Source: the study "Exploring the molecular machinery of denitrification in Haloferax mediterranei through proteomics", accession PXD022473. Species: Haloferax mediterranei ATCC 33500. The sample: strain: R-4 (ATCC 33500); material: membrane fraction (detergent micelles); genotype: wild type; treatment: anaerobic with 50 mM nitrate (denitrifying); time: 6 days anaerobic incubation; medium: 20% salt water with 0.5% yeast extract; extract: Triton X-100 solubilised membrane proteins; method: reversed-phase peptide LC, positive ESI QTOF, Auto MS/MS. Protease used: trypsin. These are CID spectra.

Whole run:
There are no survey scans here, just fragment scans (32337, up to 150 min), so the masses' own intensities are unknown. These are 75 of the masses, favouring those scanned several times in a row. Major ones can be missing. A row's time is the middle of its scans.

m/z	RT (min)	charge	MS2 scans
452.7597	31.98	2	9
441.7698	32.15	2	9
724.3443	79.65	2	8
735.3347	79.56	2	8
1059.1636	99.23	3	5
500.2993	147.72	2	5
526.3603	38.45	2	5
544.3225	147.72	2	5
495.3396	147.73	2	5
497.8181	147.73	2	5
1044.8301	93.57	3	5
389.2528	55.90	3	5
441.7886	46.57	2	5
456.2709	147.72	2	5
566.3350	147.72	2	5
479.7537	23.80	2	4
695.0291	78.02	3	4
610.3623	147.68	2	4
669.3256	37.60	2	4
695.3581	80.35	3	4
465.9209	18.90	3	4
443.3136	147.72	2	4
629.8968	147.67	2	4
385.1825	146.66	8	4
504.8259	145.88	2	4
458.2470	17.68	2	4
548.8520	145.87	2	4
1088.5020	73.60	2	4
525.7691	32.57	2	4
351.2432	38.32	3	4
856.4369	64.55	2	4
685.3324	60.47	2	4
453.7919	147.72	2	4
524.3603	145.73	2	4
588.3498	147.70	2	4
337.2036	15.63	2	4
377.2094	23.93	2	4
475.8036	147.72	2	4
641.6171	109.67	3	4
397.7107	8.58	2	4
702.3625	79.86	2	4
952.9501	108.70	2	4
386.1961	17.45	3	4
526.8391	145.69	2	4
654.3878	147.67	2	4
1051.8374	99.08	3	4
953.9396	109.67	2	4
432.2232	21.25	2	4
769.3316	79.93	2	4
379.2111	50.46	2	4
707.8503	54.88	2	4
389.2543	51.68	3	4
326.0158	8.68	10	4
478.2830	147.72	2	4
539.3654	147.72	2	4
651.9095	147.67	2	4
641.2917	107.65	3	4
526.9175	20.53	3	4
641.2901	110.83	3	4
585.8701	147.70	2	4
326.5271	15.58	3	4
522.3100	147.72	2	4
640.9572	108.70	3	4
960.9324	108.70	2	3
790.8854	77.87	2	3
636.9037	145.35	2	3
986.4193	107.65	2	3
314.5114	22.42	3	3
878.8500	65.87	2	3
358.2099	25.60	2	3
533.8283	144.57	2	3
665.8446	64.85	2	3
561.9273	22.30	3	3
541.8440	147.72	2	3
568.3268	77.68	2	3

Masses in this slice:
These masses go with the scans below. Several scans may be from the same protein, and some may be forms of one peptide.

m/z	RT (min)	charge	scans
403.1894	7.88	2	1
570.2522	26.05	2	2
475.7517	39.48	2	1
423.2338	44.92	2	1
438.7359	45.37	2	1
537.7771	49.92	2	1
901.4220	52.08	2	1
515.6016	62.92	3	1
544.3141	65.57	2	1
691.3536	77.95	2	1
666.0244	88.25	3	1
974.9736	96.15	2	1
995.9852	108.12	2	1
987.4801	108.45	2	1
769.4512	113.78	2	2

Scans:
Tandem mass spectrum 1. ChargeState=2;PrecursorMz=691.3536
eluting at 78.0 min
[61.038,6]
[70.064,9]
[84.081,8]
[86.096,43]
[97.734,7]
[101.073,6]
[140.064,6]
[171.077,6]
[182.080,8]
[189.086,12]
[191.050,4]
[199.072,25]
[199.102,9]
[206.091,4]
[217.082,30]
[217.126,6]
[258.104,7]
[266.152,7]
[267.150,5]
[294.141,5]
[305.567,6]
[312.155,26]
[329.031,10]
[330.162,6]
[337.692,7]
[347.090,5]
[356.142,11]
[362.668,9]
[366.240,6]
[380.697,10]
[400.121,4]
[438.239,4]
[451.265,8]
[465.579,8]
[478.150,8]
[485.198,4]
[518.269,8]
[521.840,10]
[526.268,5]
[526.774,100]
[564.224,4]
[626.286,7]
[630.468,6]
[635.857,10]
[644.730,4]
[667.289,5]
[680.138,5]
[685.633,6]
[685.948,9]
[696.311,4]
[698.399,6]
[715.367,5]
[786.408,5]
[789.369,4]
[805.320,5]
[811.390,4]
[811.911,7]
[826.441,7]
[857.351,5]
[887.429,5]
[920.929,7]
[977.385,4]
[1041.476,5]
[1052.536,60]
Annotation: 451.265 y3 +LYR, 826.441 y6 +EFV, 1052.536 y8 +PE, 526.774 y8^2, 217.082 b2 +ES, 330.162 b3 +I, 199.072 b2-H2O, 312.155 b3-H2O, 667.289 b6-H2O, 189.086 a2, 356.142 internal-PEE, 715.367 internal-PEEFVL, 70.064 imm P, 86.096 imm L/I
Candidate peptides:
- ESIPEEFVLYR [90%]
From: DUF7847 domain-containing protein (HFX_2200, I3R6M9)

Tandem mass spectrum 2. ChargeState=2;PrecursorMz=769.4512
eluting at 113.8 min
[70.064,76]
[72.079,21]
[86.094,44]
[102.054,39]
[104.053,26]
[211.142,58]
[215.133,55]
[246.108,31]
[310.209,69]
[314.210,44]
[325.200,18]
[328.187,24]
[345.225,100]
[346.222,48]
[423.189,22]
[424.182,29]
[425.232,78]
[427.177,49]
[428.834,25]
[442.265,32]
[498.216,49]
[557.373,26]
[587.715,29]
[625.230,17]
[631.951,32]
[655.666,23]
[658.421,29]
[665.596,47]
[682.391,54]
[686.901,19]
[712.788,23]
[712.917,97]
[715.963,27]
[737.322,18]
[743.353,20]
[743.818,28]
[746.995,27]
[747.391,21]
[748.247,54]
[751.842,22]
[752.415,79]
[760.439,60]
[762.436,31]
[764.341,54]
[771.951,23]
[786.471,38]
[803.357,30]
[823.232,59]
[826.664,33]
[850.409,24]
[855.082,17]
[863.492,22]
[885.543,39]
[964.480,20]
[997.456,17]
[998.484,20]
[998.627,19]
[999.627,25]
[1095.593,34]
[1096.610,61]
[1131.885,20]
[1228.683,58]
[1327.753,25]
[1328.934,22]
Annotation: 345.225 y3 +GLR, 557.373 y5 +LV, 658.421 y6 +T, 786.471 y7 +Q, 885.543 y8 +V, 998.627 y9 +L, 1228.683 y11 +DD, 1327.753 y12 +V, 712.917 y13^2 +P, 211.142 b2 +LP, 310.209 b3 +V, 425.232 b4 +D, 752.415 b7 +DLV, 1096.610 y10-NH3, 964.480 b9-NH3, 760.439 parent-H2O^2, 328.187 internal-DLV, 427.177 internal-PVDD, 442.265 internal-LVQT, 70.064 imm P, 72.079 imm V, 86.094 imm L/I
Candidate peptides:
- LPVDDLVQTLVGLR [99%]
From: glycine--tRNA ligase (glyS, I3R0N8)

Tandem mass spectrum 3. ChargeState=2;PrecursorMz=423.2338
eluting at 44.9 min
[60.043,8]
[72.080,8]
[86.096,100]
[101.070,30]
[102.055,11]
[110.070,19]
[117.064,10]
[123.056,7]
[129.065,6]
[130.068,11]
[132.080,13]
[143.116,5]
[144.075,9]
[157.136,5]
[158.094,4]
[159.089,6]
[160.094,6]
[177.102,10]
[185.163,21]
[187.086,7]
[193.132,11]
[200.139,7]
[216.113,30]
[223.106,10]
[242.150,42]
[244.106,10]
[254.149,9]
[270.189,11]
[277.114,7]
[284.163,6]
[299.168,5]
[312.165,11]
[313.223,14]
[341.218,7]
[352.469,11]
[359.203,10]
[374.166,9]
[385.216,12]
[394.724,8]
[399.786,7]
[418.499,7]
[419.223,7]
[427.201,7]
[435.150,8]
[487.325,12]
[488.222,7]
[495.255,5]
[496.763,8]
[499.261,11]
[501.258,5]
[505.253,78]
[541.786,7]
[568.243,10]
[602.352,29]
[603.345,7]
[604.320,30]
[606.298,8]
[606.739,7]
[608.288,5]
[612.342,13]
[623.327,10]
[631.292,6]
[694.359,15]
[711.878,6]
Annotation: 505.253 y4, 604.320 y5 +V, 359.203 y6^2 +L, 394.724 y7^2 +A, 129.065 b2 +GA, 242.150 b3 +L, 341.218 b4 +V, 158.094 y1-NH3, 488.222 y4-NH3, 101.070 a2, 313.223 a4, 60.043 imm S, 72.080 imm V, 86.096 imm L/I
Candidate peptides:
- GALVGSWR [90%]
From: DUF7847 domain-containing protein (HFX_2200, I3R6M9)

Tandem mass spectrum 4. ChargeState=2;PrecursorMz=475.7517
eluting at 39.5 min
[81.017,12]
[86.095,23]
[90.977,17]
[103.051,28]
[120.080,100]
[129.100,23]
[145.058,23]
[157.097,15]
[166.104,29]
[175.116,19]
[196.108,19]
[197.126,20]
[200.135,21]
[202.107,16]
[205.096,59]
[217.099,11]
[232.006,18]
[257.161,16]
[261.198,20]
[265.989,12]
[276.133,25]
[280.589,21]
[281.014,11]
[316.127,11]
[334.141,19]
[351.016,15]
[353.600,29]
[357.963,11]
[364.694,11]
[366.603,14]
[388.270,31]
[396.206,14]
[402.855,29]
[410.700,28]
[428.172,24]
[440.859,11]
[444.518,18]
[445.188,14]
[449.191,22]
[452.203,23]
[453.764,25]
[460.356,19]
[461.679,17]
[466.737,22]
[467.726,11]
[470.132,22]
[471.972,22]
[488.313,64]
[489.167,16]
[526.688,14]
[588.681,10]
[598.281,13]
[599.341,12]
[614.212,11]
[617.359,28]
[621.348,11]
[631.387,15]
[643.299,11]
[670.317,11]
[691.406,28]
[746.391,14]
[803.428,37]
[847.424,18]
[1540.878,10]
Annotation: 175.116 y1 +R, 488.313 y4 +TIV, 617.359 y5 +E, 746.391 y6 +E, 803.428 y7 +G, 205.096 b2 +FG, 334.141 b3 +E, 257.161 y2-NH3, 599.341 y5-H2O, 364.694 y6-H2O^2, 316.127 b3-H2O, 466.737 parent-H2O^2, 86.095 imm L/I, 120.080 imm F
Candidate peptides:
- FGEETIVR [99%]
From: Glutamyl-tRNA(Gln) amidotransferase subunit A (gatA, I3R3F9)

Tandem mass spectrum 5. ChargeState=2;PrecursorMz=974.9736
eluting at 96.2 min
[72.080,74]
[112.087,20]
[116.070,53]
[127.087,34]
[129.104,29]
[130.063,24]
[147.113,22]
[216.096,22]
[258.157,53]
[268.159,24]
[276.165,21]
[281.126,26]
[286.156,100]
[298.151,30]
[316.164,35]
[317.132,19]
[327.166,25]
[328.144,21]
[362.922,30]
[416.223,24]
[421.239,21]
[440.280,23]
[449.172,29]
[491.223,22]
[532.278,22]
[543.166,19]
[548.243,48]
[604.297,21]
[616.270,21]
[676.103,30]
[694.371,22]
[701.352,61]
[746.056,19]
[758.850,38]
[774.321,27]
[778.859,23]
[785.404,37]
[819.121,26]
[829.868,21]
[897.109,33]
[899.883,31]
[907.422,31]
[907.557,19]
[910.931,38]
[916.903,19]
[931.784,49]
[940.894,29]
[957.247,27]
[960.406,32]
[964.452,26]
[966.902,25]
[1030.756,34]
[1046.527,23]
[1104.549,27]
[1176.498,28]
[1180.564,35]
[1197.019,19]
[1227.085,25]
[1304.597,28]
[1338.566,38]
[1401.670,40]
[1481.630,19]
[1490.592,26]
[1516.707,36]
Annotation: 276.165 y2 +TR, 1104.549 y10, 1401.670 y13 +PEA, 701.352 y13^2, 1516.707 y14 +D, 758.850 y14^2, 286.156 b2 +VW, 548.243 b4 +FD, 1176.498 b10, 916.903 y16-NH3^2, 258.157 a2, 72.080 imm V, 112.087 imm R-NH3
Candidate peptides:
- VWFDPEAQ(+0.98)SDIAEAITR [35%]
From: Large ribosomal subunit protein eL19 (rpl19A, I3R7P1), if the peptide is right

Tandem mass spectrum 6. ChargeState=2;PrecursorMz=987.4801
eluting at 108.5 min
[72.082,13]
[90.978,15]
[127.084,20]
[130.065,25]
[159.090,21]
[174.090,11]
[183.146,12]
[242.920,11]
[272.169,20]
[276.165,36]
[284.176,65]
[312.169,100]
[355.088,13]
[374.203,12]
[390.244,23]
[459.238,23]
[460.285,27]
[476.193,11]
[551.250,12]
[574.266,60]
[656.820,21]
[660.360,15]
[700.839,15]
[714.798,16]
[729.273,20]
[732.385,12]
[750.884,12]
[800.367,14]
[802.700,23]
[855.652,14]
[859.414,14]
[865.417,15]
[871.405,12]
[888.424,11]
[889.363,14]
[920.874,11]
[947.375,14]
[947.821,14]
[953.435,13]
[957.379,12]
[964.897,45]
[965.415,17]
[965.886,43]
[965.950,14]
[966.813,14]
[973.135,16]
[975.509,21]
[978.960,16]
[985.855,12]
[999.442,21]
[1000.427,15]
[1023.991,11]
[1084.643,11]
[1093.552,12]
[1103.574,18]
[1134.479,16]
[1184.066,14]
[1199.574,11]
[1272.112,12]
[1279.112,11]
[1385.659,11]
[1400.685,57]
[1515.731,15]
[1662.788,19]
Annotation: 276.165 y2 +TR, 460.285 y4 +AI, 660.360 y6 +AE, 975.509 y9 +SDI, 1103.574 y10 +Q, 1400.685 y13 +PEA, 1515.731 y14 +D, 1662.788 y15 +F, 312.169 b2 +(+26.02)-VW, 459.238 b3 +F, 574.266 b4 +D, 800.367 b6 +PE, 871.405 b7 +A, 999.442 b8 +Q, 1385.659 b12, 284.176 a2, 978.960 parent-NH3^2, 72.082 imm V, 159.090 imm W
Candidate peptides:
- (+26.02)-VWFDPEAQSDIAEAITR [90%]
From: Large ribosomal subunit protein eL19 (rpl19A, I3R7P1)

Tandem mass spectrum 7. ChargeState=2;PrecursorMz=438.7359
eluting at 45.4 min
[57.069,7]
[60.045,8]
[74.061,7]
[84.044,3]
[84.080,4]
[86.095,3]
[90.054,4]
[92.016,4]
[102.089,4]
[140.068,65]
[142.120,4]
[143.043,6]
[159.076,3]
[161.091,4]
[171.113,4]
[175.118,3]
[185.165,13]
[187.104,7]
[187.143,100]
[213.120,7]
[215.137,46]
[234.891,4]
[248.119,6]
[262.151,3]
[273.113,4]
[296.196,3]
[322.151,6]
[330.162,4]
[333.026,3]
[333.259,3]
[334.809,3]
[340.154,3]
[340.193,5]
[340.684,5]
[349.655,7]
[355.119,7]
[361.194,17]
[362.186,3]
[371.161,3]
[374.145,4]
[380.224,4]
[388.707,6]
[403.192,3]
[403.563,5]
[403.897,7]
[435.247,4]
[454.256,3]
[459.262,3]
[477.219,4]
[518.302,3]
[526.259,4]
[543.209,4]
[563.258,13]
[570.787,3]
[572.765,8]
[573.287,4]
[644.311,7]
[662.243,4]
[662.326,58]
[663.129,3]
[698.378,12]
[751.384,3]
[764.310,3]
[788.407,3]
Annotation: 175.118 y1 +R, 361.194 y2 +W, 563.258 y4 +SD, 662.326 y5 +V, 215.137 b2 +TL, 644.311 y5-H2O, 296.196 b3-H2O, 74.061 a1, 187.143 a2, 60.045 imm S, 86.095 imm L/I
Candidate peptides:
- TLVSDWR [85%]
From: DUF7847 domain-containing protein (HFX_2200, I3R6M9)

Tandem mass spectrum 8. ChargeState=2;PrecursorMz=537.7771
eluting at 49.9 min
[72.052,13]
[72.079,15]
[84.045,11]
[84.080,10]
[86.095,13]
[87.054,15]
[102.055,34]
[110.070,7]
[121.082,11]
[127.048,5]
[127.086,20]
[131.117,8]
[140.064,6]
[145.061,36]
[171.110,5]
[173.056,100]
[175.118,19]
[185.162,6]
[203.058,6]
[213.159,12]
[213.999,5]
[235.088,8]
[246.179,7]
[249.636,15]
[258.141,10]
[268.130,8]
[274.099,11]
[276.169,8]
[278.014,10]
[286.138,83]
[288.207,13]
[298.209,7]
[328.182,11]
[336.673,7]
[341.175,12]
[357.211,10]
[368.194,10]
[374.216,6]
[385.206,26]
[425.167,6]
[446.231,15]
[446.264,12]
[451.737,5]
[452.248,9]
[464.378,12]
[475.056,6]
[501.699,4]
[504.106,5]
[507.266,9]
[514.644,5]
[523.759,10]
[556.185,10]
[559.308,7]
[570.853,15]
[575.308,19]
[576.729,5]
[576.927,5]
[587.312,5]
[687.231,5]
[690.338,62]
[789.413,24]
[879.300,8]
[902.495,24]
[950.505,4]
Annotation: 175.118 y1 +R, 288.207 y2 +I, 446.264 y4 +GT, 575.308 y5 +E, 690.338 y6 +D, 789.413 y7 +V, 902.495 y8 +L, 173.056 b1 +(+43.01)-E, 286.138 b2 +L, 385.206 b3 +V, 336.673 y6-H2O^2, 268.130 b2-H2O, 145.061 a1, 258.141 a2, 357.211 a3, 185.162 internal-LV-CO, 213.159 internal-LV, 328.182 internal-LVD, 72.079 imm V, 84.045 imm E-H2O, 86.095 imm L/I, 102.055 imm E
Candidate peptides:
- (+43.01)-ELVDEGTIR [90%]
From: Large ribosomal subunit protein eL19 (rpl19A, I3R7P1)

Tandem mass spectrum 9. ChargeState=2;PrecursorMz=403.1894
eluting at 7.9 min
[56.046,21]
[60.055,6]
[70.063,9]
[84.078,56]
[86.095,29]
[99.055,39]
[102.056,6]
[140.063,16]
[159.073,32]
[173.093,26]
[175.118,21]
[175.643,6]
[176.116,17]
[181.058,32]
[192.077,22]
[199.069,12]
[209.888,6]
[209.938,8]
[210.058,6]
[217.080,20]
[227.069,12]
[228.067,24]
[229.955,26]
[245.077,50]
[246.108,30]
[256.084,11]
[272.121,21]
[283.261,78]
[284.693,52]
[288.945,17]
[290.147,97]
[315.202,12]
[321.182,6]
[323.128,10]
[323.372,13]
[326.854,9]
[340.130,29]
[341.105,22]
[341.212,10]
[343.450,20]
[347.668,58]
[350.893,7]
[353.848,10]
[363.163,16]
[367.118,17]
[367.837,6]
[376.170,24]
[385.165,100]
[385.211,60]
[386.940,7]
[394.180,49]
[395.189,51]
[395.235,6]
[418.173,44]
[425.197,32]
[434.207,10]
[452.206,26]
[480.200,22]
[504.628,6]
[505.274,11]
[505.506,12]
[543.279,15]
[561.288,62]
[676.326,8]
Annotation: 175.118 y1 +R, 290.147 y2 +D, 561.288 y5 +GTL, 676.326 y6 +D, 245.077 b2 +ED, 543.279 y5-H2O, 227.069 b2-H2O, 102.056 a1, 217.080 a2, 394.180 parent-H2O^2, 86.095 imm L/I
Candidate peptides:
- EDGTLDR [50%]
From: Large ribosomal subunit protein eL19 (rpl19A, I3R7P1), if the peptide is right

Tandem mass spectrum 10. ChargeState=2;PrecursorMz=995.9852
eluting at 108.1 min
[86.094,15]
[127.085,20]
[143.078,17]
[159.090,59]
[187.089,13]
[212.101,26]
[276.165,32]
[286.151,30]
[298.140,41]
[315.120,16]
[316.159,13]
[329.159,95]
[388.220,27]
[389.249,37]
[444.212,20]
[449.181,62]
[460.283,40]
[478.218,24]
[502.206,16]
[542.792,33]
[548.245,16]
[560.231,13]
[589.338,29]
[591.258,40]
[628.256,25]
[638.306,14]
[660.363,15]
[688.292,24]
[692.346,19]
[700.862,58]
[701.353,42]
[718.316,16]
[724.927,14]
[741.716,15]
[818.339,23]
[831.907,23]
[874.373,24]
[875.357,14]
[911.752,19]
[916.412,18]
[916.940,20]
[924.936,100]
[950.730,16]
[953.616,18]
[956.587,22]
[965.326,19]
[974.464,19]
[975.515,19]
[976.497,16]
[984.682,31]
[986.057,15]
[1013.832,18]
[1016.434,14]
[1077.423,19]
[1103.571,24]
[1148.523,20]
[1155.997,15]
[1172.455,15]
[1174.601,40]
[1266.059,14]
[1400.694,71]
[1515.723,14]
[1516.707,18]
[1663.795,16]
Against scan 6, this peptide measures about 17.01 Da heavier. Shared peaks include that scan's y2, y4, y6, y9, y10, y13 and y14. Shifted by that mass: scan 6's b8 to 1016.434.
Annotation: 276.165 y2 +TR, 389.249 y3 +I, 460.283 y4 +A, 589.338 y5 +E, 660.363 y6 +A, 975.515 y9 +SDI, 1103.571 y10 +Q, 1174.601 y11 +A, 1400.694 y13 +PE, 700.862 y13^2, 1515.723 y14 +D, 831.907 y15^2 +F, 924.936 y16^2 +W, 329.159 b2 +(+43.01)-VW, 591.258 b4 +FD, 1016.434 b8, 692.346 y13-NH3^2, 916.412 y16-NH3^2, 298.140 internal-PEA, 449.181 internal-WFD, 628.256 internal-PEAQSD, 86.094 imm L/I, 159.090 imm W
Candidate peptides:
- (+43.01)-VWFDPEAQSDIAEAITR [85%]
From: Large ribosomal subunit protein eL19 (rpl19A, I3R7P1)

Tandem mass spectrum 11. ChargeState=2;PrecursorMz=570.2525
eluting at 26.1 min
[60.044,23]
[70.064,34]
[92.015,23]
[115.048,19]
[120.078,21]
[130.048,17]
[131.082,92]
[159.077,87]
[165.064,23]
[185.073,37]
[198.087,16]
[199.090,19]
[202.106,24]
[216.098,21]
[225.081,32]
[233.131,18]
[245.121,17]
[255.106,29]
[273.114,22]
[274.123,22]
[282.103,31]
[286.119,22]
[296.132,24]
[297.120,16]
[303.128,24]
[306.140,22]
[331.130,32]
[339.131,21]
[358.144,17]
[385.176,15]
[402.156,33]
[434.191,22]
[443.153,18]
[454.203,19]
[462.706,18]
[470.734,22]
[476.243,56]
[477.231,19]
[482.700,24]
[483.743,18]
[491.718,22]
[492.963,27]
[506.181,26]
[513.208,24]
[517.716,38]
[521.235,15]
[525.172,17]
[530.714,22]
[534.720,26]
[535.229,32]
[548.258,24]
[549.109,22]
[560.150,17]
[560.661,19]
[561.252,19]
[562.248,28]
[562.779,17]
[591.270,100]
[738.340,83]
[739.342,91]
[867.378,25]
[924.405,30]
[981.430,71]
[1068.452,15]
Annotation: 476.243 y4, 591.270 y5 +D, 738.340 y6 +F, 867.378 y7 +E, 434.191 y7^2, 924.405 y8 +G, 462.706 y8^2, 981.430 y9 +G, 1068.452 y10 +S, 534.720 y10^2, 159.077 b2 +AS, 216.098 b3 +G, 273.114 b4 +G, 402.156 b5 +E, 482.700 y9-NH3^2, 198.087 b3-H2O, 255.106 b4-H2O, 131.082 a2, 245.121 a4, 561.252 parent-H2O^2, 115.048 internal-GG, 60.044 imm S, 120.078 imm F
Candidate peptides:
- ASGGEFDSVDR [99%]
From: Large ribosomal subunit protein eL19 (rpl19A, I3R7P1)

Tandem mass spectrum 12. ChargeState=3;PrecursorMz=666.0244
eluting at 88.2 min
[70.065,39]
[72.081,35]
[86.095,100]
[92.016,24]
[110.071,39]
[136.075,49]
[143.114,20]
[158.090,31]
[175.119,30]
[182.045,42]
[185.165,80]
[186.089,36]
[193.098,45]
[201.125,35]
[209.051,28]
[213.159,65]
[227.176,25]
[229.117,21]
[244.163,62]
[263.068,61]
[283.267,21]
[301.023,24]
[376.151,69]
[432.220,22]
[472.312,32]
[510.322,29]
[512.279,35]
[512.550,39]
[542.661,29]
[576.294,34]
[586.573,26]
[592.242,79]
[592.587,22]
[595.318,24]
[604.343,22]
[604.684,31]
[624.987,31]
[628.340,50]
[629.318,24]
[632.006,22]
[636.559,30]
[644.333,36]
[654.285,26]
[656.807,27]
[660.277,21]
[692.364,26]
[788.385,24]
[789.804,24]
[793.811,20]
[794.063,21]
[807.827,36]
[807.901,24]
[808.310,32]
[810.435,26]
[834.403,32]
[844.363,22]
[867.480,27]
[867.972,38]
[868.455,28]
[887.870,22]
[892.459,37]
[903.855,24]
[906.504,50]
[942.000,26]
Annotation: nothing assigned
Candidate peptides: no reliable match

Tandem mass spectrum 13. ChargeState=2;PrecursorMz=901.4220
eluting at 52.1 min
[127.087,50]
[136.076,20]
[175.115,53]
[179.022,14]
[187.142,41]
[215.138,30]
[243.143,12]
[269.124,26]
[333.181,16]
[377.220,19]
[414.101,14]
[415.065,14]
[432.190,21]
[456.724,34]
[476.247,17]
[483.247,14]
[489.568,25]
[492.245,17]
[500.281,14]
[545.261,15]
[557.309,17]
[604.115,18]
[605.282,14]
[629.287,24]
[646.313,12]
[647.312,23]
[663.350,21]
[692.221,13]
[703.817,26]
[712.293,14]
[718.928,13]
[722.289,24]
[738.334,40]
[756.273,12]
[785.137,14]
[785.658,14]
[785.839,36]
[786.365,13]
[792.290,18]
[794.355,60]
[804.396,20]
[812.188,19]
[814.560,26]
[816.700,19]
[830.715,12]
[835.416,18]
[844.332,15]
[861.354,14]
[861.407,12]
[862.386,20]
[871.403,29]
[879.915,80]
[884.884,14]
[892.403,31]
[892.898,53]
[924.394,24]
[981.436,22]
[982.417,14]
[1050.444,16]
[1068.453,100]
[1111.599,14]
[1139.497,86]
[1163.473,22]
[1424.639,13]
Against scan 11, this peptide measures about 662.34 Da heavier. Shared peaks include scan 11's y4, y6, y8, y9 and y10.
Annotation: 476.247 y4, 738.334 y6 +FD, 924.394 y8 +GE, 981.436 y9 +G, 1068.453 y10 +S, 1139.497 y11 +A, 1424.639 y13 +NK(+43.01), 794.355 y14^2 +Y, 215.138 b2 +TL, 492.245 b4 +YN, 663.350 b5 +K(+43.01), 1050.444 y10-H2O, 703.817 y13-H2O^2, 785.839 y14-NH3^2, 646.313 b5-NH3, 804.396 b7-NH3, 861.407 b8-NH3, 187.142 a2, 892.403 parent-H2O^2, 892.898 parent-NH3^2, 243.143 internal-K(+43.01)A, 136.076 imm Y
Candidate peptides:
- TLYNK(+43.01)ASGGEFDSVDR [90%]
From: Large ribosomal subunit protein eL19 (rpl19A, I3R7P1)

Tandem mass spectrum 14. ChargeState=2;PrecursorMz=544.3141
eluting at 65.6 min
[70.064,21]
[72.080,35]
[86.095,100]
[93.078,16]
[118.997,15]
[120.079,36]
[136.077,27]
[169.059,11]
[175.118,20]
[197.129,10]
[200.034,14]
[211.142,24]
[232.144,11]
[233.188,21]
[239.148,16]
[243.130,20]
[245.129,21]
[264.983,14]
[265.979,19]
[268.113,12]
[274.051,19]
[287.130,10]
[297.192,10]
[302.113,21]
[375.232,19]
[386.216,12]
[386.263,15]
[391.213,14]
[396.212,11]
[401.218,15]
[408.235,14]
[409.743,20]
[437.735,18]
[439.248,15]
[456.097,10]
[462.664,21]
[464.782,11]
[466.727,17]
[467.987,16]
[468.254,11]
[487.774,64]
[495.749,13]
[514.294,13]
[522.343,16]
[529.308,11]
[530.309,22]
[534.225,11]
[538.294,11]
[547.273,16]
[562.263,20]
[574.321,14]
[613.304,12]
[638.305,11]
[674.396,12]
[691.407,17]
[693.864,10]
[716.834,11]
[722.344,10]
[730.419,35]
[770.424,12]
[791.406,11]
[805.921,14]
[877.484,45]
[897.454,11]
Annotation: 175.118 y1 +R, 232.144 y2 +G, 574.321 y5 +TQI, 730.419 y7 +GV, 877.484 y8 +F, 439.248 y8^2, 487.774 y9^2 +P, 211.142 b2 +LP, 514.294 b5 +FGV, 401.218 internal-PFGV, 70.064 imm P, 72.080 imm V, 86.095 imm L/I, 120.079 imm F
Candidate peptides:
- LPFGVTQIGR [99%]
From: glycine--tRNA ligase (glyS, I3R0N8)

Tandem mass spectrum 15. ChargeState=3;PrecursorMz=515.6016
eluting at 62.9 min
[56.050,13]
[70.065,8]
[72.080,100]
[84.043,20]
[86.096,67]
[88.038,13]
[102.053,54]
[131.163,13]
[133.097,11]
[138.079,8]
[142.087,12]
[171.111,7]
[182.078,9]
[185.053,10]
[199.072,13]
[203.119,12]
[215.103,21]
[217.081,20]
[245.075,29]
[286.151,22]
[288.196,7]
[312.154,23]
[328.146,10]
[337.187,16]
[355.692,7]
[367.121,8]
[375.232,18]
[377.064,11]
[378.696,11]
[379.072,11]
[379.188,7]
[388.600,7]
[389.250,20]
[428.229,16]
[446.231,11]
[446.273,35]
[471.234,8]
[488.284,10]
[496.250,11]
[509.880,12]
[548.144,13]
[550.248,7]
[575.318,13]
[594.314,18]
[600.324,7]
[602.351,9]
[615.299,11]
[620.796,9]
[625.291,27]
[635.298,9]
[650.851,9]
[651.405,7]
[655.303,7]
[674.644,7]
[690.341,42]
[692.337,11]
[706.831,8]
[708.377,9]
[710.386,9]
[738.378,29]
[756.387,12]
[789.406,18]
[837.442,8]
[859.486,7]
Relative to scan 8, the neutral mass is about 470.24 Da heavier. The peaks in common include that scan's y4, y5, y6 and y7. Moved by the same mass: scan 8's b2 to 756.387 (b6 here).
Annotation: 389.250 y3 +TIR, 446.273 y4 +G, 575.318 y5 +E, 690.341 y6 +D, 789.406 y7 +V, 594.314 y10^2 +REL, 708.377 y12^2 +DI, 245.075 b2 +ED, 756.387 b6, 378.696 b6^2, 428.229 b7^2 +V, 496.250 b4-H2O, 625.291 b5-H2O, 738.378 b6-H2O, 837.442 b7-H2O, 620.796 b11-NH3^2, 102.053 a1, 217.081 a2, 215.103 internal-VD, 286.151 internal-RE, 72.080 imm V, 84.043 imm E-H2O, 86.096 imm L/I, 88.038 imm D
Candidate peptides:
- EDIRELVDEGTIR [99%]
From: Large ribosomal subunit protein eL19 (rpl19A, I3R7P1)

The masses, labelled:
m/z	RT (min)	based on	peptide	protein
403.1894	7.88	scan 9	EDGTLDR (only a guess)	rpl19A, if the peptide is right
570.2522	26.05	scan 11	ASGGEFDSVDR	rpl19A
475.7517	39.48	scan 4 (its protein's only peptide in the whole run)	FGEETIVR	gatA (rests on one peptide)
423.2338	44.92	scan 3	GALVGSWR	DUF7847 domain-containing protein (I3R6M9)
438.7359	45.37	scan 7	TLVSDWR	DUF7847 domain-containing protein (I3R6M9)
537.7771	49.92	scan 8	(+43.01)-ELVDEGTIR	rpl19A
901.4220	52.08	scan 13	TLYNK(+43.01)ASGGEFDSVDR	rpl19A
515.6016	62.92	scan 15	EDIRELVDEGTIR	rpl19A
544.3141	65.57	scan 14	LPFGVTQIGR	glyS
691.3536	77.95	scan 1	ESIPEEFVLYR	DUF7847 domain-containing protein (I3R6M9)
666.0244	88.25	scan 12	no label	-
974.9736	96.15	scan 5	VWFDPEAQ(+0.98)SDIAEAITR (only a guess)	rpl19A, if the peptide is right
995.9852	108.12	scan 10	(+43.01)-VWFDPEAQSDIAEAITR	rpl19A
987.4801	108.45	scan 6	(+26.02)-VWFDPEAQSDIAEAITR	rpl19A
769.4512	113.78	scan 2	LPVDDLVQTLVGLR	glyS

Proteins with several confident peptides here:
- Scans 1, 3 and 7: 3 peptides of DUF7847 domain-containing protein (HFX_2200, I3R6M9). These scans cover residues 100-117 and 207-214 of its 291 residues.
- Scans 2 and 14: 2 peptides of glycine--tRNA ligase (glyS, I3R0N8). These scans cover residues 188-197 and 563-576 of its 594 residues.
- Scans 6, 8, 10, 11, 13 and 15: 5 peptides of Large ribosomal subunit protein eL19 (rpl19A, I3R7P1). These scans cover residues 22-51 and 122-137 of its 151 residues. Scans 5 and 9 may belong here too.